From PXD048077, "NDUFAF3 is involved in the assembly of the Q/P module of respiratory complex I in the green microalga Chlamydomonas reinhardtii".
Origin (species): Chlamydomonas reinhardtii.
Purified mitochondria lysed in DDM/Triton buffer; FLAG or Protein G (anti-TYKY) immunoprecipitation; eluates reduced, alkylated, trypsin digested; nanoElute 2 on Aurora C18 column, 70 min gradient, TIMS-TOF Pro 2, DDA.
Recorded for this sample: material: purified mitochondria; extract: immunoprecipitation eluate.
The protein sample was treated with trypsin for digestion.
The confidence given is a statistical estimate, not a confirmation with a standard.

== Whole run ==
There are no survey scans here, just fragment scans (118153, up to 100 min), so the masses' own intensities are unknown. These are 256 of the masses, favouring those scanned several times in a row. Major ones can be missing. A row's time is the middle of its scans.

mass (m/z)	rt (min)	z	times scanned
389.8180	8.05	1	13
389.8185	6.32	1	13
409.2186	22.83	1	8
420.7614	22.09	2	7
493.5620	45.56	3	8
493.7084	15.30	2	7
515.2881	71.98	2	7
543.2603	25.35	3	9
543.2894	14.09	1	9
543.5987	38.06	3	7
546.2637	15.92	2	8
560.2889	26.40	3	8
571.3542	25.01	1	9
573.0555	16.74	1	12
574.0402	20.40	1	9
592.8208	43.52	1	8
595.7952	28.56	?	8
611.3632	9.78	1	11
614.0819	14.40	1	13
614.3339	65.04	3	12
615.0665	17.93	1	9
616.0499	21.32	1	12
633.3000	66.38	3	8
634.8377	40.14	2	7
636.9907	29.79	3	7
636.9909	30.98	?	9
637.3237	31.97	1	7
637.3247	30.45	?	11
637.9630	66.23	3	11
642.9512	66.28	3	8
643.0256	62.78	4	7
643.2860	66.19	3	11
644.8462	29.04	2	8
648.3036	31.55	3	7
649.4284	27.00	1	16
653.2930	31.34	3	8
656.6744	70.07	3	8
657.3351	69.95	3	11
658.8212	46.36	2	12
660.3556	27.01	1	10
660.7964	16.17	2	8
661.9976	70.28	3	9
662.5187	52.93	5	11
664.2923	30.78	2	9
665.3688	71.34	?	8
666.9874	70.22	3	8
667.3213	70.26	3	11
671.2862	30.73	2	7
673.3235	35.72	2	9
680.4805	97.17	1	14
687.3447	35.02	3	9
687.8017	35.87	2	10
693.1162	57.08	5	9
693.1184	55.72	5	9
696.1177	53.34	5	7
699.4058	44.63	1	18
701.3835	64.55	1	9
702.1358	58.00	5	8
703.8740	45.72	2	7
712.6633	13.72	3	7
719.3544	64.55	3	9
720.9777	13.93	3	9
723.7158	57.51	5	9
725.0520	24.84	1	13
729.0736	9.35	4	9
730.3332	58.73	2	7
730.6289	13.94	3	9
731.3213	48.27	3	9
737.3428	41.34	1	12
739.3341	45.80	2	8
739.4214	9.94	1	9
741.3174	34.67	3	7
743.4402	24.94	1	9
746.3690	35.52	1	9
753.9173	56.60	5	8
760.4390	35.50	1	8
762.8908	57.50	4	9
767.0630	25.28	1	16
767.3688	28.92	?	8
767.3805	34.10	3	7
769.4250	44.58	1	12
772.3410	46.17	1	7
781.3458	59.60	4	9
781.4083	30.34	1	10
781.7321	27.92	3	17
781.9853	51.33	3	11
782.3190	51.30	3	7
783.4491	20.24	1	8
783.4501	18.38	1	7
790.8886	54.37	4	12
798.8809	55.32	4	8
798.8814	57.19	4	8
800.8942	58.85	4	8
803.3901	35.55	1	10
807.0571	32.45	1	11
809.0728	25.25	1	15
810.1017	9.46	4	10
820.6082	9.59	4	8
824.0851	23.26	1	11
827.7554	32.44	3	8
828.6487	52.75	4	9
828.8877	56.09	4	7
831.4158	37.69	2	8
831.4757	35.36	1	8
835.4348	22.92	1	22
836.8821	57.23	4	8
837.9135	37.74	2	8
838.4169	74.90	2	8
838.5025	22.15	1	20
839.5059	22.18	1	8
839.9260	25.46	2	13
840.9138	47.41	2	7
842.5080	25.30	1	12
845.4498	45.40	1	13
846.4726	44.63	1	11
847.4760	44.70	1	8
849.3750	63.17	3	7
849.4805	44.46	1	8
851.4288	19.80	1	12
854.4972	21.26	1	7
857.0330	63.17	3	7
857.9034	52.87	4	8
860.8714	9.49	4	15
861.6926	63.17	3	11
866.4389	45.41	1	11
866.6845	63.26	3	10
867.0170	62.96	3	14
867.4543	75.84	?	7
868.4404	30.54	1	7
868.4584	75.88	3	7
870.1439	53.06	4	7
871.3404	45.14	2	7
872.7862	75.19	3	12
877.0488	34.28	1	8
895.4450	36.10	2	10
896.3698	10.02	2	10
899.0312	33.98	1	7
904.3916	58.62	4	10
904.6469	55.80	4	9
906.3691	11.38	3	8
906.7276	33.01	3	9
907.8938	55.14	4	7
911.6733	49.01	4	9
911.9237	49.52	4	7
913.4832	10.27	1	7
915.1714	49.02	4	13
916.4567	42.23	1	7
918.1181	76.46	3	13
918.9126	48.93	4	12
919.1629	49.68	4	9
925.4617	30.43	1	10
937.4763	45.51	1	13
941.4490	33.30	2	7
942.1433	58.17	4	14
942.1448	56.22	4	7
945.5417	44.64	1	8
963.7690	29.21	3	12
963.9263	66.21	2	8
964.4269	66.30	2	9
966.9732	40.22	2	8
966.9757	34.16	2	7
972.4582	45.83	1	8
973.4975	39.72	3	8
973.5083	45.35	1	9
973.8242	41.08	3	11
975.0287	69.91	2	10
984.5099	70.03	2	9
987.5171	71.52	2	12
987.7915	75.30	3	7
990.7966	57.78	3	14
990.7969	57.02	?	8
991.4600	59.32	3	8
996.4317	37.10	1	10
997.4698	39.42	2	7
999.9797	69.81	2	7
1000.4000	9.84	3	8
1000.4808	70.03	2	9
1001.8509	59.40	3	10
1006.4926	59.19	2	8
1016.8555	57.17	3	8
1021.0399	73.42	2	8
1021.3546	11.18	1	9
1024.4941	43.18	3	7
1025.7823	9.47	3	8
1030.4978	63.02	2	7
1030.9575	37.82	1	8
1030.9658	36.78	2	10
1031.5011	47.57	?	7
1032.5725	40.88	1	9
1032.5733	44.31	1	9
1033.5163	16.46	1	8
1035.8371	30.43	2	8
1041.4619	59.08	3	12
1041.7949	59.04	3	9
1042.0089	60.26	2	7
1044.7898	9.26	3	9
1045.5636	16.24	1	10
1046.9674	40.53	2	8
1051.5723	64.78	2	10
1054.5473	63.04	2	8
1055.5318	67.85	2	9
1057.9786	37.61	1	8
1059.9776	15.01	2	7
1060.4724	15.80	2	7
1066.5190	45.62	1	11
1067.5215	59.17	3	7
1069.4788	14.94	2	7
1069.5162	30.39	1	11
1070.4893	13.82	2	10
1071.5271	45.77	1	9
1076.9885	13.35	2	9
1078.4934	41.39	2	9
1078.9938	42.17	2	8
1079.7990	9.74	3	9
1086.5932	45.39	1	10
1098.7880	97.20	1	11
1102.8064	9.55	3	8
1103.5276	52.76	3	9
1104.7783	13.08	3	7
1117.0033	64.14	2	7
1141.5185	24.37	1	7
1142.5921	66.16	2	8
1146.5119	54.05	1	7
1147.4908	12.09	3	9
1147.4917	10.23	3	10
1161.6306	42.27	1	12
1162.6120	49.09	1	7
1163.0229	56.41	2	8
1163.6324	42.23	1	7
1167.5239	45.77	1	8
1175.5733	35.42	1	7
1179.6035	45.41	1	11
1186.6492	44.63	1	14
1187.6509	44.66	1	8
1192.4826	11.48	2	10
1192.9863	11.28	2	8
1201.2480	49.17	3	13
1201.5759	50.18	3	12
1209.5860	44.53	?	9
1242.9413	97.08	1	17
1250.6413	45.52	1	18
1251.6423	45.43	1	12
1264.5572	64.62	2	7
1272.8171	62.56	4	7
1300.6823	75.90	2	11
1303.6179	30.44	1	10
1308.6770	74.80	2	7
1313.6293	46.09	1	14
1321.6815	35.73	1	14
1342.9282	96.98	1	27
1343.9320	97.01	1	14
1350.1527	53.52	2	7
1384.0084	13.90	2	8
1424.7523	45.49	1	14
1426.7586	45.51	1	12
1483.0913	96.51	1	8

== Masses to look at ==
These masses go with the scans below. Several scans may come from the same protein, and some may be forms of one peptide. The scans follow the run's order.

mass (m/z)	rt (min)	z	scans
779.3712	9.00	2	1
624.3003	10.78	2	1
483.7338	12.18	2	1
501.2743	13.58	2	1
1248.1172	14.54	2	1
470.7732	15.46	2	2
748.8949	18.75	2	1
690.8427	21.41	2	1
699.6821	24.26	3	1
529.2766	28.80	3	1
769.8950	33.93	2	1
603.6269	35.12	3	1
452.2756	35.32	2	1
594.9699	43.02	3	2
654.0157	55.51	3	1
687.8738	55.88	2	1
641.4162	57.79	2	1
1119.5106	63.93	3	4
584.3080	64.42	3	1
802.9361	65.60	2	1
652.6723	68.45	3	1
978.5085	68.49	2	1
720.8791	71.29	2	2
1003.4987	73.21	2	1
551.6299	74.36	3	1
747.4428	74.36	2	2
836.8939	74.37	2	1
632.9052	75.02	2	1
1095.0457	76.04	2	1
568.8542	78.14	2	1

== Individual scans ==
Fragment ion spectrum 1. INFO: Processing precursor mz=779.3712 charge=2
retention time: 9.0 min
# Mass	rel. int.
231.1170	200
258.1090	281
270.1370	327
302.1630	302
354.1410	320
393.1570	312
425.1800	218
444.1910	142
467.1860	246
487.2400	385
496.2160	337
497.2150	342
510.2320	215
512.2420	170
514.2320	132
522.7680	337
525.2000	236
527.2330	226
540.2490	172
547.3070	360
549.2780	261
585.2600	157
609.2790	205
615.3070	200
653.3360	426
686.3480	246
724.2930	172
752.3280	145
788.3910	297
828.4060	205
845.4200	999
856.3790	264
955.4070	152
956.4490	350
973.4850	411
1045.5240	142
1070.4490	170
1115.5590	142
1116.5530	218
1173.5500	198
Fragment matches: y9 788.3910; y10 845.4200; y12 973.4850; y12^2 487.2400; y13^2 522.7680; y14 1115.5590; y16^2 615.3070; y18^2 686.3480; b3 258.1090; b7 514.2320; b8 585.2600; b14 955.4070; y10-NH3 828.4060; y12-NH3 956.4490; y14-H2O^2 549.2780; b6-H2O 425.1800; b7-H2O 496.2160; b11-H2O 752.3280
Call: ADAAGGAAGAGGGAGGGEKR
Estimated probability: 90%
Source protein: MalT-like TPR region domain-containing protein (CHLRE_06g267300v5, A0A2K3DN49)

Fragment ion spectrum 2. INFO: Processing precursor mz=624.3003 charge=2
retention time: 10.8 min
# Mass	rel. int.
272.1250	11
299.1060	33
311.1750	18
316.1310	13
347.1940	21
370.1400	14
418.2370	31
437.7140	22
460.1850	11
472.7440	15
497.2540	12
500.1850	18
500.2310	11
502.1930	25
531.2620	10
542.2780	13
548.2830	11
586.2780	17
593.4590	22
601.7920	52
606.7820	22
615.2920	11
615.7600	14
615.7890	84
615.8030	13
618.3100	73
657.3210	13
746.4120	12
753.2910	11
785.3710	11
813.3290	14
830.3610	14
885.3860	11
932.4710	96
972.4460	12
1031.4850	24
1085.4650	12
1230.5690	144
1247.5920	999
Fragment matches: y3 347.1940; y4 418.2370; y6 618.3100; y7 746.4120; y9 932.4710; y10^2 531.2620; b2 316.1310; b4 502.1930; b7 830.3610; b9 972.4460; p-H2O^2 615.2920; p-NH3^2 615.7890; p 1247.5920; int AEA 272.1250
Call: WEADKAEAAEK
Estimated probability: 99%
Source protein: Flagellar radial spoke protein 3 (RSP3, P12759)

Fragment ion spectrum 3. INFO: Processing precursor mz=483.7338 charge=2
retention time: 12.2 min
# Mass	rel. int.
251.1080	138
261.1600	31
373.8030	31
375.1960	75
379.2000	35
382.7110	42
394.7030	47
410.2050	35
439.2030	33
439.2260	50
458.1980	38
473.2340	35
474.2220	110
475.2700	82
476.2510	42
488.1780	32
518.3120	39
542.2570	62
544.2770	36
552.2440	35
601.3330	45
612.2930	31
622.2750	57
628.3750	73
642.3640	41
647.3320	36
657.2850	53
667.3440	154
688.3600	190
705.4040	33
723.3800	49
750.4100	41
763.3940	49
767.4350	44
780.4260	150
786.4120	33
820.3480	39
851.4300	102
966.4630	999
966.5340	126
Fragment matches: y3 473.2340; y4 601.3330; y5 688.3600; y6 851.4300; b5 657.2850; b6 820.3480
Call: DYSKYYK
Estimated probability: 90%

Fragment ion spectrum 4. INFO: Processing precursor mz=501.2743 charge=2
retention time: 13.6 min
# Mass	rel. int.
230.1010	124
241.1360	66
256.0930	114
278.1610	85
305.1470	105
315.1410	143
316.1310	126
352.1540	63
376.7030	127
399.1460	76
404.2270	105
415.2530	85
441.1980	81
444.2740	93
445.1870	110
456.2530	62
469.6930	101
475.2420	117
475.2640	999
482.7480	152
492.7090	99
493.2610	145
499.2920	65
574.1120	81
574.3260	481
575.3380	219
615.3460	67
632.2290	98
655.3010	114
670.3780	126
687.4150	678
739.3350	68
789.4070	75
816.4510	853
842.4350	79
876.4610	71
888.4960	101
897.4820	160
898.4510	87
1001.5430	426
Fragment matches: y3 404.2270; y4 475.2640; y5 574.3260; y6 687.4150; y7 816.4510; y6-NH3 670.3780; p 1001.5430
Call: NAELVATQR
Estimated probability: 99%
Source protein: Flagellar radial spoke protein 3 (RSP3, P12759)

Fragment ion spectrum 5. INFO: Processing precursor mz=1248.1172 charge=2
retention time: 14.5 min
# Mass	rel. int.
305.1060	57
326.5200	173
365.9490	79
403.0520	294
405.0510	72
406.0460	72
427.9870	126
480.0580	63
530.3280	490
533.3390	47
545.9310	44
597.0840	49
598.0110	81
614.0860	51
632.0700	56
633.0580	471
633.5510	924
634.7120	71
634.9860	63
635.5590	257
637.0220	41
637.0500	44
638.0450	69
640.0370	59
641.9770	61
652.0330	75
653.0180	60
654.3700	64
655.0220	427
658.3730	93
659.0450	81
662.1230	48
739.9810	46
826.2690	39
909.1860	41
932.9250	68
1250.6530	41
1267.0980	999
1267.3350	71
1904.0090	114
Fragment matches: no ion series assigned
Call: none found

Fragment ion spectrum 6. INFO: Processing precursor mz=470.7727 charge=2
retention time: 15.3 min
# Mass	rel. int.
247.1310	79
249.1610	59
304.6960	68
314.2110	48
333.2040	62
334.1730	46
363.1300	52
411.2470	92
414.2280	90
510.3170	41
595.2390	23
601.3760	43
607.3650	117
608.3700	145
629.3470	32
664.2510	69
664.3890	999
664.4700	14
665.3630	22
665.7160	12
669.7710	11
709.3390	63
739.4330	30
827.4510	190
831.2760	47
Fragment matches: y3 411.2470; y4 510.3170; y5 607.3650; y6 664.3890; y7 827.4510; y7^2 414.2280; b3 334.1730; a2 249.1610
Call: IYGPVVHR
Estimated probability: 99%
Source protein: Mitochondrial NADH:ubiquinone oxidoreductase 23 kDa subunit (CHLRE_14g617826v5, Q6QAY4)

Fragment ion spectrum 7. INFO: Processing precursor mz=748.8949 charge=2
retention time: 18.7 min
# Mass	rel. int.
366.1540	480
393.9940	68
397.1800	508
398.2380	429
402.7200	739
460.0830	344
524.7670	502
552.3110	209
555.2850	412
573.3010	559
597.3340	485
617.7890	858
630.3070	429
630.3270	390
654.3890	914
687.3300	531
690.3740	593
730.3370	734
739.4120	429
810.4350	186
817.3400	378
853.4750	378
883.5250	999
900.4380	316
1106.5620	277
Fragment matches: y7 573.3010; y8 630.3270; y9 687.3300; y12 900.4380; b7 597.3340; b9 739.4120; b10 810.4350; y7-H2O 555.2850
Call: AQLAAAAAAAGGGGPAGSK
Estimated probability: 90%
Source protein: 3-methyl-2-oxobutanoate hydroxymethyltransferase (CHLRE_12g508550v5, A0A2K3D2Q6)

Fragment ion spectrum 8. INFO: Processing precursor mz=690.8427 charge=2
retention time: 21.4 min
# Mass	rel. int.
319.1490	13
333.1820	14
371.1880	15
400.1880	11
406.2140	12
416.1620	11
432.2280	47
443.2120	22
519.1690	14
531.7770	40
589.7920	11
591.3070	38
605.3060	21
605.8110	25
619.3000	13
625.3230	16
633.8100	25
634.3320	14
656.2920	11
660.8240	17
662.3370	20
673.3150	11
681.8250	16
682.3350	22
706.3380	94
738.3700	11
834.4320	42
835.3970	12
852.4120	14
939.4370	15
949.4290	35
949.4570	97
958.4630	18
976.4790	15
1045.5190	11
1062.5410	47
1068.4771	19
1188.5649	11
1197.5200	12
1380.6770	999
Fragment matches: y5 591.3070; y6 706.3380; y7 834.4320; y8 949.4570; y9 1062.5410; y9^2 531.7770; y10^2 605.3060; y11^2 633.8100; y12^2 662.3370; b5 432.2280; b10 976.4790; y9-NH3 1045.5190; b10-H2O 958.4630; b12-H2O 1188.5649; p-H2O^2 681.8250; p-NH3^2 682.3350; p 1380.6770; y10^2 13C 605.8110
Call: GGGFLDKDSVTER
Estimated probability: 99%
Source protein: Acyl carrier protein (CHLRE_16g673109v5, Q6UKY4)

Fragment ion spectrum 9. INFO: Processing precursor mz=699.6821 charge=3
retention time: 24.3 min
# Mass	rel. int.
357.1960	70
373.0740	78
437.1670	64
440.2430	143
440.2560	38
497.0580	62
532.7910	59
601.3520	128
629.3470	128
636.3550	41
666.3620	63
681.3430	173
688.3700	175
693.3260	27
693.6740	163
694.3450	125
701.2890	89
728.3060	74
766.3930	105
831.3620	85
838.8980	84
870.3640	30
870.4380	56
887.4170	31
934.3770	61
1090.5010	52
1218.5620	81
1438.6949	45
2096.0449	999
Fragment matches: y7 688.3700; y11 1090.5010; y12 1218.5620; b5 629.3470; b9^2 532.7910; a5 601.3520
Call: MREIVHIQGGQC[Carbamidomethyl]GN[Deamidated]QIGAK
Estimated probability: 55%
Next best: MREIVHIQGGQC[Carbamidomethyl]GNQ[Deamidated]IGAK, 25%
Same sequence; the site is what is uncertain.
Source protein: Tubulin beta-1/beta-2 chain (TUBB1, P04690)

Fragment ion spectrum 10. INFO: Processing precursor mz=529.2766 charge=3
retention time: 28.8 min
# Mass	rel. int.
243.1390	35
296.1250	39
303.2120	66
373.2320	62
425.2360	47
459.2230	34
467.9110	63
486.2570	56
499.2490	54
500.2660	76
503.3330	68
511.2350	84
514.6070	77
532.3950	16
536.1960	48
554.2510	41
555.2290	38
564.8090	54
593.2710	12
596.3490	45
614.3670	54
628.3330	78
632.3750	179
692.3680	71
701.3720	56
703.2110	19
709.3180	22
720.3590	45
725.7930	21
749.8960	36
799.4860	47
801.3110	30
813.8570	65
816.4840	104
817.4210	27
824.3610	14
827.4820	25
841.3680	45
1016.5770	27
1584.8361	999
Fragment matches: y2 303.2120; y4 503.3330; y5 632.3750; y6^2 373.2320; y7 816.4840; y9 1016.5770; y12^2 701.3720; y13^2 749.8960; y13^3 500.2660; b8 841.3680; b13^2 720.3590; y5-H2O 614.3670; y11-NH3^2 628.3330; y12-H2O^2 692.3680; b3-H2O 296.1250
Call: SPEQQAEALESLRK
Estimated probability: 99%
Source protein: MalT-like TPR region domain-containing protein (CHLRE_06g267300v5, A0A2K3DN49)

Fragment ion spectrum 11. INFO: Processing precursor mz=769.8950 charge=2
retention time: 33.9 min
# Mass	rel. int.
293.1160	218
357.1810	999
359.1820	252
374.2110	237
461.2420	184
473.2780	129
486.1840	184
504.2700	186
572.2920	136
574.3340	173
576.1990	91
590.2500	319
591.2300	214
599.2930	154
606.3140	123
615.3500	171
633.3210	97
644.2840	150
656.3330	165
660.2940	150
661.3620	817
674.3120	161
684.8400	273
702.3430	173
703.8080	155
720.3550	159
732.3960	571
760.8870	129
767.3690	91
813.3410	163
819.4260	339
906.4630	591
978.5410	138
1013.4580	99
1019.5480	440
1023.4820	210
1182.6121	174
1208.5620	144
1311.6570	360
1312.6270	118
Fragment matches: y3 374.2110; y4 473.2780; y5 574.3340; y6 661.3620; y7 732.3960; y8 819.4260; y9 906.4630; y10 1019.5480; y11 1182.6121; y12 1311.6570; y12^2 656.3330; b3 357.1810; b5 633.3210; b6 720.3550; b6-H2O 702.3430; p-H2O^2 760.8870
Call: NLEYLSSASTVQAR
Estimated probability: 99%
Source protein: L-lactate oxidase (CHLRE_03g171300v5, F8WQN2)

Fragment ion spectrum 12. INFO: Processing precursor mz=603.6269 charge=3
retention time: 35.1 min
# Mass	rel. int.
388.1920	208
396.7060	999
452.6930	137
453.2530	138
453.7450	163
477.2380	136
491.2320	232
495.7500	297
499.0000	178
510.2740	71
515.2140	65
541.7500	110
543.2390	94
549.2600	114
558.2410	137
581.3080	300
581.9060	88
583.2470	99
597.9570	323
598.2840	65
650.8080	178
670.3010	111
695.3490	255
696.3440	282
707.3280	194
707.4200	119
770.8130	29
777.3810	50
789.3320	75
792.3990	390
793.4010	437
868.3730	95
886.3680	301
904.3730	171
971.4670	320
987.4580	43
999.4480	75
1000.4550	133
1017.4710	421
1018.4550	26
Fragment matches: y4 510.2740; y5 581.3080; y6 695.3490; y7 792.3990; y7^2 396.7060; y8^2 453.2530; b5 583.2470; b8 904.3730; b8^2 452.6930; b9 1017.4710; y7-NH3^2 388.1920; b8-H2O 886.3680; b9-H2O 999.4480; b9-NH3 1000.4550; p-NH3^3 597.9570
Call: SEQTHSFSLPNAYTAR
Estimated probability: 90%
Source protein: Uncharacterized protein (CHLRE_03g200700v5, A0A2K3DZF0)

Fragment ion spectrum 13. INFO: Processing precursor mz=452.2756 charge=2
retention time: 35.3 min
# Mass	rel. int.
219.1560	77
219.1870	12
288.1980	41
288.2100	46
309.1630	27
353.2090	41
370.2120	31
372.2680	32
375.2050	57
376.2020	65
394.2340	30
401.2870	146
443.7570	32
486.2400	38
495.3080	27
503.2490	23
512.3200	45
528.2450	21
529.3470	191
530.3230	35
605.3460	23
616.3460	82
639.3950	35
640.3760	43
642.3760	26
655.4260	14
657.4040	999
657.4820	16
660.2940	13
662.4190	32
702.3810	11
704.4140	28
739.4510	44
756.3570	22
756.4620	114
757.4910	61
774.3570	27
Fragment matches: y2 288.1980; y3 401.2870; y4 529.3470; y5 657.4040; y6 756.4620; b3 375.2050; b5 616.3460; y4-NH3 512.3200; y5-NH3 640.3760; y6-NH3 739.4510; b4-NH3 486.2400; p-NH3^2 443.7570
Call: FVQQLLR
Estimated probability: 99%
Source protein: Uncharacterized protein (CHLRE_17g722800v5, A8J6H8)

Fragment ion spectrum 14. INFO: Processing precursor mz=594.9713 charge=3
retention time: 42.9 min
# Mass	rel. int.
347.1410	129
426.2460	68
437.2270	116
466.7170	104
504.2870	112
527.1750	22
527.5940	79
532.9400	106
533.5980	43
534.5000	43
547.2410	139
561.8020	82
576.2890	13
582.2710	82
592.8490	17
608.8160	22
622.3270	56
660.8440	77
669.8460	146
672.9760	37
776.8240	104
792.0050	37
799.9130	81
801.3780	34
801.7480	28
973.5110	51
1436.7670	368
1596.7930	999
Fragment matches: y7^2 426.2460; y8^2 504.2870; y9^2 561.8020; y12 1436.7670; y13 1596.7930; y13^3 532.9400; b3 347.1410; b8^2 466.7170; y11-NH3^2 660.8440
Call: SVC[Carbamidomethyl]VSQDRPGFLVYR
Estimated probability: 90%
Source protein: 3-hydroxybutyryl-CoA dehydrogenase (CHLRE_12g534350v5, A0A2K3D509)

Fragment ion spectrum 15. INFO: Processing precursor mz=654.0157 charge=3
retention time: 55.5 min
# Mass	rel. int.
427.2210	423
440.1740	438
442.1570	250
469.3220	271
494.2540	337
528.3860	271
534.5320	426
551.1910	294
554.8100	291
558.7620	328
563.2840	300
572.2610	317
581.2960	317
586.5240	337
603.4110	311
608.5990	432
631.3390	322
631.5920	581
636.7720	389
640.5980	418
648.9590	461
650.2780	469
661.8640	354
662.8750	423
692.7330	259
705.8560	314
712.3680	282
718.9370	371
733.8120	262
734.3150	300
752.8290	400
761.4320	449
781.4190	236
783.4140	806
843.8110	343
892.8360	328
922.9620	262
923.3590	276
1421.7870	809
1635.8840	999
Fragment matches: y11^2 661.8640; y12 1421.7870; y14 1635.8840; b5 440.1740
Call: AN[Ammonia-loss]GVDVVTLGQYMRPTKK
Estimated probability: 35%
Source protein: Lipoyl synthase, mitochondrial (CHLRE_08g359700v5, A0A2K3DGD3), if the peptide is right

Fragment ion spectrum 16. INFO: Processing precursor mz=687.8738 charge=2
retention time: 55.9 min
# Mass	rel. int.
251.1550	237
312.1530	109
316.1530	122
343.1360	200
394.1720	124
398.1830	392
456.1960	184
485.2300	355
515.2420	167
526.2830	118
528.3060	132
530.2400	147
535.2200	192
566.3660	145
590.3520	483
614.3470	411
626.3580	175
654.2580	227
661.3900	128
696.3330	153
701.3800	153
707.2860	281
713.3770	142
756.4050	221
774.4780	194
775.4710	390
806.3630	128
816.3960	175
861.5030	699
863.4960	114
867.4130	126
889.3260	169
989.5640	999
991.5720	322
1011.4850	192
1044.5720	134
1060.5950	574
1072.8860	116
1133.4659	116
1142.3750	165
Fragment matches: y6 590.3520; y7 661.3900; y8 774.4780; y9 861.5030; y10 989.5640; y11 1060.5950
Call: AGWAQSLATLSAAK
Estimated probability: 90%
Source protein: Lipoyl synthase, mitochondrial (CHLRE_08g359700v5, A0A2K3DGD3)

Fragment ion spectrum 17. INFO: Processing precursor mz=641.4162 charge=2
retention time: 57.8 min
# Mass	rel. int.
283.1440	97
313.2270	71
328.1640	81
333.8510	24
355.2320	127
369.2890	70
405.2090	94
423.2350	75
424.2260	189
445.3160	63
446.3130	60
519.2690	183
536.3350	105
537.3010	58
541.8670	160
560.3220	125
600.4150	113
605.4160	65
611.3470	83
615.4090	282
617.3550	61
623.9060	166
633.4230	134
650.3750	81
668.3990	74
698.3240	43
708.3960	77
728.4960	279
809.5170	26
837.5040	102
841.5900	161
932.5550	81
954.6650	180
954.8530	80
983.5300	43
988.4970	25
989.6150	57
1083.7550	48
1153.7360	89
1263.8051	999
Fragment matches: y4 445.3160; y6 615.4090; y7 728.4960; y8 841.5900; y9 954.6650; y10^2 541.8670; b3 328.1640; b8 837.5040; b4-H2O 423.2350; b4-NH3 424.2260; b5-NH3 537.3010; b6-NH3 650.3750; b10-H2O 989.6150; a8 809.5170; int QLL 355.2320
Call: QAQLLLGIIGKK
Estimated probability: 99%
Source protein: Mitochondrial NADH:ubiquinone oxidoreductase 23 kDa subunit (CHLRE_14g617826v5, Q6QAY4)

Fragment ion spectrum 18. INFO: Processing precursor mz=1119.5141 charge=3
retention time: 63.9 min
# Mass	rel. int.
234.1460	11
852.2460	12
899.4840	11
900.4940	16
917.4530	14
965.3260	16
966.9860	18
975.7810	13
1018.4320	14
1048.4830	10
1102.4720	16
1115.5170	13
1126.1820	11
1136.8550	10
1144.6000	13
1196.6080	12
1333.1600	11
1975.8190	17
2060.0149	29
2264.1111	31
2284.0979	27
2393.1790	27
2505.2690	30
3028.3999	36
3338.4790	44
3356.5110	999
Fragment matches: y2 234.1460; y21 2060.0149; y23 2264.1111; y24^2 1196.6080; y25 2505.2690; y26^2 1333.1600; b7 852.2460; b8 965.3260; p 3356.5110
Call: EAESC[Carbamidomethyl]DC[Carbamidomethyl]LQGFQVC[Carbamidomethyl]HSLGGGTGSGMGTLLISK
Estimated probability: 60%
Source protein: Tubulin beta-1/beta-2 chain (TUBB1, P04690), if the peptide is right

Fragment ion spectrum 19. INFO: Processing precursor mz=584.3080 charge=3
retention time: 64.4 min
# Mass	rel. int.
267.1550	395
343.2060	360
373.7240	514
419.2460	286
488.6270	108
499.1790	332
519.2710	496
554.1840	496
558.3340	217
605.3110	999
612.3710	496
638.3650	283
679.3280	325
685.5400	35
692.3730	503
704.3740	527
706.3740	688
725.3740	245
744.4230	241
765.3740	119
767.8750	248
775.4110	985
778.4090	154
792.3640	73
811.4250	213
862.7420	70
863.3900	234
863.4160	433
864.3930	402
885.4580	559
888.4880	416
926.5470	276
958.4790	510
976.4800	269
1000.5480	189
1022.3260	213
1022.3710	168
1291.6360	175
Fragment matches: y3 419.2460; y5 605.3110; y6 704.3740; y7 775.4110; y8 888.4880; b5 519.2710; b8 792.3640; b9 863.3900; b10 976.4800; b10-H2O 958.4790
Call: HNPIGDTGALAVADMLR
Estimated probability: 90%
Source protein: Flagellar associated protein (CHLRE_09g397993v5, A0A2K3DES5)

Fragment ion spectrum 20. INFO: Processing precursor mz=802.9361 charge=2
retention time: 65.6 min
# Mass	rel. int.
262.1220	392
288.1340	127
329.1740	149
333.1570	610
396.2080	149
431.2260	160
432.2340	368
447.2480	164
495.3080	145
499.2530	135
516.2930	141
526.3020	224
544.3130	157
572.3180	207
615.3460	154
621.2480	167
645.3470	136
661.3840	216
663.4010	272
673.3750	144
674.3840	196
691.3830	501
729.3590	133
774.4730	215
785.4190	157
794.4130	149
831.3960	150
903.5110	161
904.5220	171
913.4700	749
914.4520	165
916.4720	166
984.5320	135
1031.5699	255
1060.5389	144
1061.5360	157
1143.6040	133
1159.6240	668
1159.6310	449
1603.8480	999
Fragment matches: y6 661.3840; y7 774.4730; y8 903.5110; y9 1031.5699; y9^2 516.2930; y10 1159.6310; b2 262.1220; b3 333.1570; b7 831.3960; p-NH3^2 794.4130; int IQQE 499.2530; y8 13C 904.5220
Call: FNAIQQELTQLATK
Estimated probability: 99%
Source protein: oligopeptidase A (CHLRE_13g572900v5, A0A2K3CZT0)

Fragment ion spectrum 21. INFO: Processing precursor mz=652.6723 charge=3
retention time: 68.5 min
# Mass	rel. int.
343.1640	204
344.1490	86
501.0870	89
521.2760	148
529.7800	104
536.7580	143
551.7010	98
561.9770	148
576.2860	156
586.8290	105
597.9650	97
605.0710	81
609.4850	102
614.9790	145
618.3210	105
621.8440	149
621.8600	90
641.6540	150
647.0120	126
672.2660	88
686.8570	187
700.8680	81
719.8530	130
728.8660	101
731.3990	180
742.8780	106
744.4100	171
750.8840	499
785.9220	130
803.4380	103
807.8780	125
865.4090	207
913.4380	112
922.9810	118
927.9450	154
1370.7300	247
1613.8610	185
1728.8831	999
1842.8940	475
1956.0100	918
Fragment matches: y6 731.3990; y9^2 529.7800; y11^2 621.8440; y13^2 750.8840; y14 1613.8610; y15 1728.8831; y16 1842.8940; y16^3 614.9790; b3 343.1640; y9-NH3^2 521.2760; y16-NH3^2 913.4380; p 1956.0100
Call: LNDLEEALQQAKEDLAR
Estimated probability: 90%

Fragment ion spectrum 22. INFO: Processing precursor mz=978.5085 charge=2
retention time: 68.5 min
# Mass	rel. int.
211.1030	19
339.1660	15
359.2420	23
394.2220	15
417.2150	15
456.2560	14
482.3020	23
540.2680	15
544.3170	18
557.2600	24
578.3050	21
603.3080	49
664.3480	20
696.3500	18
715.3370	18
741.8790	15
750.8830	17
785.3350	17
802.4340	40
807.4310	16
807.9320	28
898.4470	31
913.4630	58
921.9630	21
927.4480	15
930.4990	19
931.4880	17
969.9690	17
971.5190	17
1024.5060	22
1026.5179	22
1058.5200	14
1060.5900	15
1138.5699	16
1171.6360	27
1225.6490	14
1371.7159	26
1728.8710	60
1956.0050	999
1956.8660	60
Fragment matches: y3 359.2420; y5 603.3080; y7 802.4340; y8 930.4990; y10 1171.6360; y12 1371.7159; y13^2 750.8830; y14^2 807.4310; y15 1728.8710; y16^2 921.9630; b8 898.4470; b9 1026.5179; b13^2 741.8790; y4-H2O 456.2560; y8-NH3 913.4630; y11-NH3 1225.6490; p 1956.0050; y14^2 13C 807.9320
Call: LNDLEEALQQAKEDLAR
Estimated probability: 99%

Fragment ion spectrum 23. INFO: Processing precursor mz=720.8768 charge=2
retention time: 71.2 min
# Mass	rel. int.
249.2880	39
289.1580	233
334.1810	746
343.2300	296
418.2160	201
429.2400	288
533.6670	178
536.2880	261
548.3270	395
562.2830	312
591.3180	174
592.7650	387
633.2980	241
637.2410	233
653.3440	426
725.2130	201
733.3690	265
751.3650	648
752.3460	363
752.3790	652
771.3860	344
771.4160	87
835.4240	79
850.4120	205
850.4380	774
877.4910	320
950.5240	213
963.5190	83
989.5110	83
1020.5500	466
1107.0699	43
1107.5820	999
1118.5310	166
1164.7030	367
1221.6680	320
Fragment matches: y4 536.2880; y6 751.3650; y7 850.4380; y8 963.5190; y9 1020.5500; y10 1107.5820; b3 334.1810; b6 591.3180; y6-H2O 733.3690
Call: GYLSGIVNTVFDR
Estimated probability: 99%
Source protein: Flagellar radial spoke protein 3 (RSP3, P12759)

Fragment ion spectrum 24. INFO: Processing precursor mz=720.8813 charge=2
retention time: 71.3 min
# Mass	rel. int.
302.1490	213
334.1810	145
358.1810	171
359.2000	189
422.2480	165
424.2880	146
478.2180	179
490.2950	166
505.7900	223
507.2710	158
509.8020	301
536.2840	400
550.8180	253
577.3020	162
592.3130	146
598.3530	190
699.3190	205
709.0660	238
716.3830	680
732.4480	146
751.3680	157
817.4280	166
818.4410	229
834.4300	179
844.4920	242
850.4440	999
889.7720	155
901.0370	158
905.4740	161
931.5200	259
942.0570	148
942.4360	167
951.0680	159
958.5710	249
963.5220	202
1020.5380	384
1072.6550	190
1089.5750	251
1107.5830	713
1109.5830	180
Same precursor as scan 23 and at about the same time. Recurring here: that scan's b3, y4, y6, y7, y8, y9 and y10.
Fragment matches: y4 536.2840; y6 751.3680; y7 850.4440; y8 963.5220; y9 1020.5380; y10 1107.5830; b3 334.1810; b9 905.4740; y10-H2O 1089.5750
Call: GYLSGIVNTVFDR
Estimated probability: 99%
Source protein: Flagellar radial spoke protein 3 (RSP3, P12759)

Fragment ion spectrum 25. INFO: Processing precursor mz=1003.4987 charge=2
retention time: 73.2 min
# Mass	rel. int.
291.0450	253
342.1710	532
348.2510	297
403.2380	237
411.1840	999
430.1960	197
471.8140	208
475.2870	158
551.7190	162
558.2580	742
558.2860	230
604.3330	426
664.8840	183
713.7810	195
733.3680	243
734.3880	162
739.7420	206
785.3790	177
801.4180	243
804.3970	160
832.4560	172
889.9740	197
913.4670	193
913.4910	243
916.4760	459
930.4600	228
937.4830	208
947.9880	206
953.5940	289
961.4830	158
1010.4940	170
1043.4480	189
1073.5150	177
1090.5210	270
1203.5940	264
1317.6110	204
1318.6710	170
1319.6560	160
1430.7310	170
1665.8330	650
Fragment matches: y4 475.2870; y5 604.3330; y6 733.3680; y7 832.4560; y8 961.4830; y9 1090.5210; y10 1203.5940; y12 1430.7310; b3 342.1710; b8 916.4760; b16^2 930.4600; y9-NH3 1073.5150; b4-H2O 411.1840; b5-H2O 558.2580; b7-H2O 785.3790
Call: [Acetyl]-ADLSFLNLEEVEEEAKK
Estimated probability: 99%
Source protein: L-lactate oxidase (CHLRE_03g171300v5, F8WQN2)

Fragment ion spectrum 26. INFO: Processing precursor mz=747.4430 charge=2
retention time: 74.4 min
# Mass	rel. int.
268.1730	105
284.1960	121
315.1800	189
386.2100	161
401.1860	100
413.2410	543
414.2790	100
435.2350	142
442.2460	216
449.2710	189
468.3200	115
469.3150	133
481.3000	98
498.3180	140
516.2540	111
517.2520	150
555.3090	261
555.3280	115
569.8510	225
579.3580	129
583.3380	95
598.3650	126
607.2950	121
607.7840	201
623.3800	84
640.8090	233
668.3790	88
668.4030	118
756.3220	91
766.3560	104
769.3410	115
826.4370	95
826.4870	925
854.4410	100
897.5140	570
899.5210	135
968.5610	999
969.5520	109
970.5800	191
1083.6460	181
Fragment matches: y4 414.2790; y8 826.4870; y9 897.5140; y9^2 449.2710; y10 968.5610; b3 284.1960; b4 413.2410; b7 668.4030; b6-H2O 579.3580
Call: ALVELAAPMLAGLPK
Estimated probability: 90%
Source protein: Uncharacterized protein (CHLRE_17g722800v5, A8J6H8)

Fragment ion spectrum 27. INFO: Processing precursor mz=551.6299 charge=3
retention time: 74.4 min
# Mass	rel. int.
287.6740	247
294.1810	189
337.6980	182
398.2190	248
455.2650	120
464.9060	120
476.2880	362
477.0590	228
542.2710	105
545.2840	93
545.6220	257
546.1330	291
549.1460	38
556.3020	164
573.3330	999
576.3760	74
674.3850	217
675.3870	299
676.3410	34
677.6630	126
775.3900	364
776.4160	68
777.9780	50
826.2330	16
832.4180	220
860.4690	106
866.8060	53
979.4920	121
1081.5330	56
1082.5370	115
Fragment matches: y4 476.2880; y5 573.3330; y6 674.3850; y6^2 337.6980; b3 398.2190; b4 545.2840; b5 676.3410; b6 775.3900; b7 832.4180; b8 979.4920; y5-NH3 556.3020; y8-H2O 860.4690; p-H2O^3 545.6220
Call: LHFFMVGFTPLTSR
Estimated probability: 99%
Source protein: Tubulin beta-1/beta-2 chain (TUBB1, P04690)

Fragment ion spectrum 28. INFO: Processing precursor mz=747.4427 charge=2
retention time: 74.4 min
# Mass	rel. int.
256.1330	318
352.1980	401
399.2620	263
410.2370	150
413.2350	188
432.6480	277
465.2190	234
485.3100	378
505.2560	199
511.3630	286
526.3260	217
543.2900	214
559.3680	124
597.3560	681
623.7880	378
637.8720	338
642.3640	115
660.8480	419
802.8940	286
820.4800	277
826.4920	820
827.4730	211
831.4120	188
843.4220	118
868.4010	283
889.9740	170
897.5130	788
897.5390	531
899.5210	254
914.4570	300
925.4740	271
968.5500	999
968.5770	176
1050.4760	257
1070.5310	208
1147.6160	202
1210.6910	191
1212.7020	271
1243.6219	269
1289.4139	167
Same precursor as scan 26 and at about the same time. Shared peaks include that scan's b4, y8, y9 and y10.
Fragment matches: y5 485.3100; y8 826.4920; y9 897.5130; y10 968.5500; y12 1210.6910; b4 413.2350; b5 526.3260; b6 597.3560
Call: ALVELAAPMLAGLPK
Estimated probability: 90%
Source protein: Uncharacterized protein (CHLRE_17g722800v5, A8J6H8)

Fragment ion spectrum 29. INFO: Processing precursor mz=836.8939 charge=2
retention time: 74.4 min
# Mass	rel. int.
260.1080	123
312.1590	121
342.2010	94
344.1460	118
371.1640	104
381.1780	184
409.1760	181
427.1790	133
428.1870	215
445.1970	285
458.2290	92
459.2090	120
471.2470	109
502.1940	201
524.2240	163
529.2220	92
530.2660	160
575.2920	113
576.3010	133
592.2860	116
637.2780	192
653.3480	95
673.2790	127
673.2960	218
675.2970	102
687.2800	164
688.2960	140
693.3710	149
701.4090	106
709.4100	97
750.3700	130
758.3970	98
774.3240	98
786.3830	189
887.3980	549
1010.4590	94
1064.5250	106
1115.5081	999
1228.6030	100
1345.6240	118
Fragment matches: y4 524.2240; y5 687.2800; y6 774.3240; y7 887.3980; y9 1115.5081; y10 1228.6030; b4 445.1970; b6 673.2960; b7 786.3830; b3-H2O 312.1590; b4-H2O 427.1790; int IDI 342.2010; int DID 344.1460
Call: EVTDIDILSYMMDK
Estimated probability: 99%
Source protein: Flagellar radial spoke protein 3 (RSP3, P12759)

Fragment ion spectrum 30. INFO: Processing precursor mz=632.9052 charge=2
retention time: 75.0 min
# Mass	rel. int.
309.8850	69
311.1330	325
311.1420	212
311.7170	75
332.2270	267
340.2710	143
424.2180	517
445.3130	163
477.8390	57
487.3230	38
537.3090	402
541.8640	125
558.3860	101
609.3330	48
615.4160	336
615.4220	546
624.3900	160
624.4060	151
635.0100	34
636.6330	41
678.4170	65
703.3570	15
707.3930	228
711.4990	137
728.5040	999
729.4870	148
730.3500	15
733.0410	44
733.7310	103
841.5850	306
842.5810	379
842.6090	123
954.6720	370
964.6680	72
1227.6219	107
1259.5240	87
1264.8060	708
Compared with scan 17, the neutral mass is about 17.02 Da lighter. Recurring here: scan 17's y4, y6, y7, y8, y9 and y10^2. Moved by the same mass: scan 17's b3 to 311.1330.
Fragment matches: y3 332.2270; y4 445.3130; y6 615.4160; y7 728.5040; y8 841.5850; y9 954.6720; y9^2 477.8390; y10^2 541.8640; b3 311.1330; b4 424.2180; b5 537.3090; p-NH3^2 624.3900
Call: [Gln->pyro-Glu]-QAQLLLGIIGKK
Estimated probability: 99%
Source protein: Mitochondrial NADH:ubiquinone oxidoreductase 23 kDa subunit (CHLRE_14g617826v5, Q6QAY4)

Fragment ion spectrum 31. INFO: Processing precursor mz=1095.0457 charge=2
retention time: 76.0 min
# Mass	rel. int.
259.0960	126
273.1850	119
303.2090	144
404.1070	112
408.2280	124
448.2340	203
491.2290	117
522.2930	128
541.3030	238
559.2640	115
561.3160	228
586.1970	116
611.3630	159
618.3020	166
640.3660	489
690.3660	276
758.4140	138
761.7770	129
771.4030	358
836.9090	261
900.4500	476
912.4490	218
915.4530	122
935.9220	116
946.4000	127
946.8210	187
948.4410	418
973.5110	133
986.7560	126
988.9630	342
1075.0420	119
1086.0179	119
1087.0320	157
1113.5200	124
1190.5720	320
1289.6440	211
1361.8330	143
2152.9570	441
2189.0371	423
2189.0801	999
Fragment matches: y4 448.2340; y5 561.3160; y6 690.3660; y8 948.4410; y10 1190.5720; y11 1289.6440; y17^2 988.9630; b6 640.3660; b7 771.4030; b8 900.4500; y16-H2O^2 915.4530; p 2189.0801
Call: VLEQGLMEVLEEEELAAMR
Estimated probability: 99%
Source protein: Flagellar radial spoke protein 3 (RSP3, P12759)

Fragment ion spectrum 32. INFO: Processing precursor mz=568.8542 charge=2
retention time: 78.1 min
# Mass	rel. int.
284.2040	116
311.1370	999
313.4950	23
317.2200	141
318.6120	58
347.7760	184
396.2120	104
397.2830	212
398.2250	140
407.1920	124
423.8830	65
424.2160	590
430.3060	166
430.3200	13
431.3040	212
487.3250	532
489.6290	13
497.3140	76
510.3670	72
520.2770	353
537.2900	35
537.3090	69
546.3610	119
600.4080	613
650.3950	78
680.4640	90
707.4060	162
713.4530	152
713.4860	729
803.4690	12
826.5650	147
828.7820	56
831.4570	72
Compared with scan 30, the neutral mass is about 128.10 Da lighter. The peaks in common include scan 30's b3, b4 and b5. Moved by the same mass: scan 30's y4 to 317.2200 (y3 here), y6 to 487.3250 (y5 here), y7 to 600.4080 (y6 here), y8 to 713.4860 (y7 here), y9 to 826.5650 (y8 here).
Fragment matches: y3 317.2200; y4 430.3060; y5 487.3250; y6 600.4080; y7 713.4860; y8 826.5650; b3 311.1370; b4 424.2160; b5 537.3090; b6 650.3950; b7 707.4060; b4-NH3 407.1920; b5-NH3 520.2770; b8-NH3 803.4690; int LLLG 397.2830
Call: [Gln->pyro-Glu]-QAQLLLGIIGK
Estimated probability: 99%
Source protein: Mitochondrial NADH:ubiquinone oxidoreductase 23 kDa subunit (CHLRE_14g617826v5, Q6QAY4)

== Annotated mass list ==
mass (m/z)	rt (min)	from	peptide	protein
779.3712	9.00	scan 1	ADAAGGAAGAGGGAGGGEKR	MalT-like TPR region domain-containing protein (A0A2K3DN49)
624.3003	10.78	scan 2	WEADKAEAAEK	RSP3
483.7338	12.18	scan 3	DYSKYYK	-
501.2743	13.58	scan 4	NAELVATQR	RSP3
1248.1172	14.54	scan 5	unassigned	-
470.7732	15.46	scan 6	IYGPVVHR	Mitochondrial NADH:ubiquinone oxidoreductase 23 kDa subunit (Q6QAY4)
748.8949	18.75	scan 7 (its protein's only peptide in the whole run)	AQLAAAAAAAGGGGPAGSK	3-methyl-2-oxobutanoate hydroxymethyltransferase (A0A2K3D2Q6) (rests on one peptide)
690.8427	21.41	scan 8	GGGFLDKDSVTER	Acyl carrier protein (Q6UKY4)
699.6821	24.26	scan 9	MREIVHIQGGQC[Carbamidomethyl]GN[Deamidated]QIGAK (site uncertain)	TUBB1
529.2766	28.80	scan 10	SPEQQAEALESLRK	MalT-like TPR region domain-containing protein (A0A2K3DN49)
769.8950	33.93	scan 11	NLEYLSSASTVQAR	CHLRE_03g171300v5
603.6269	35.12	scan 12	SEQTHSFSLPNAYTAR	Uncharacterized protein (A0A2K3DZF0)
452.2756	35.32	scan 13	FVQQLLR	Uncharacterized protein (A8J6H8)
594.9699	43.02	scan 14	SVC[Carbamidomethyl]VSQDRPGFLVYR	3-hydroxybutyryl-CoA dehydrogenase (A0A2K3D509)
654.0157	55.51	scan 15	AN[Ammonia-loss]GVDVVTLGQYMRPTKK (only a guess)	Lipoyl synthase, mitochondrial (A0A2K3DGD3), if the peptide is right
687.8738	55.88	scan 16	AGWAQSLATLSAAK	Lipoyl synthase, mitochondrial (A0A2K3DGD3)
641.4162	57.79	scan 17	QAQLLLGIIGKK	Mitochondrial NADH:ubiquinone oxidoreductase 23 kDa subunit (Q6QAY4)
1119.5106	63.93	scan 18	EAESC[Carbamidomethyl]DC[Carbamidomethyl]LQGFQVC[Carbamidomethyl]HSLGGGTGSGMGTLLISK (uncertain)	TUBB1, if the peptide is right
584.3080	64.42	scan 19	HNPIGDTGALAVADMLR	Flagellar associated protein (A0A2K3DES5)
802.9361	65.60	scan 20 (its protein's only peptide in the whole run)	FNAIQQELTQLATK	oligopeptidase A (A0A2K3CZT0) (rests on one peptide)
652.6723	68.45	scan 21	LNDLEEALQQAKEDLAR	-
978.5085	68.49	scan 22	LNDLEEALQQAKEDLAR	-
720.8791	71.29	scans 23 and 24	GYLSGIVNTVFDR	RSP3
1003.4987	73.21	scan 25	[Acetyl]-ADLSFLNLEEVEEEAKK	CHLRE_03g171300v5
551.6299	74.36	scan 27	LHFFMVGFTPLTSR	TUBB1
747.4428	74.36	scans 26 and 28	ALVELAAPMLAGLPK	Uncharacterized protein (A8J6H8)
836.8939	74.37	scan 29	EVTDIDILSYMMDK	RSP3
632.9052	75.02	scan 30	[Gln->pyro-Glu]-QAQLLLGIIGKK	Mitochondrial NADH:ubiquinone oxidoreductase 23 kDa subunit (Q6QAY4)
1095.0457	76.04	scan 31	VLEQGLMEVLEEEELAAMR	RSP3
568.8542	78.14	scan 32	[Gln->pyro-Glu]-QAQLLLGIIGK	Mitochondrial NADH:ubiquinone oxidoreductase 23 kDa subunit (Q6QAY4)

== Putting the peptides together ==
- Scans 1 and 10: 2 peptides of MalT-like TPR region domain-containing protein (CHLRE_06g267300v5, A0A2K3DN49). These scans cover residues 105-124 and 480-493 of its 524 residues.
- Scans 2, 4, 23, 24, 29 and 31: 5 peptides of Flagellar radial spoke protein 3 (RSP3, P12759). These scans cover residues 169-187, 198-206, 247-259, 391-401 and 469-482 of its 516 residues.
- Scans 6, 17, 30 and 32: 3 peptides of Mitochondrial NADH:ubiquinone oxidoreductase 23 kDa subunit (CHLRE_14g617826v5, Q6QAY4). These scans cover residues 89-100 and 180-187 of its 219 residues.
- Scans 9 and 27: 2 peptides of Tubulin beta-1/beta-2 chain (TUBB1, P04690). These scans cover residues 1-19 and 263-276 of its 443 residues. Scan 18 may belong here too.
- Scans 11 and 25: 2 peptides of L-lactate oxidase (CHLRE_03g171300v5, F8WQN2). These scans cover residues 2-18 and 185-198 of its 384 residues.
- Scans 13, 26 and 28: 2 peptides of Uncharacterized protein (CHLRE_17g722800v5, A8J6H8). These scans cover residues 273-287 and 476-482 of its 507 residues.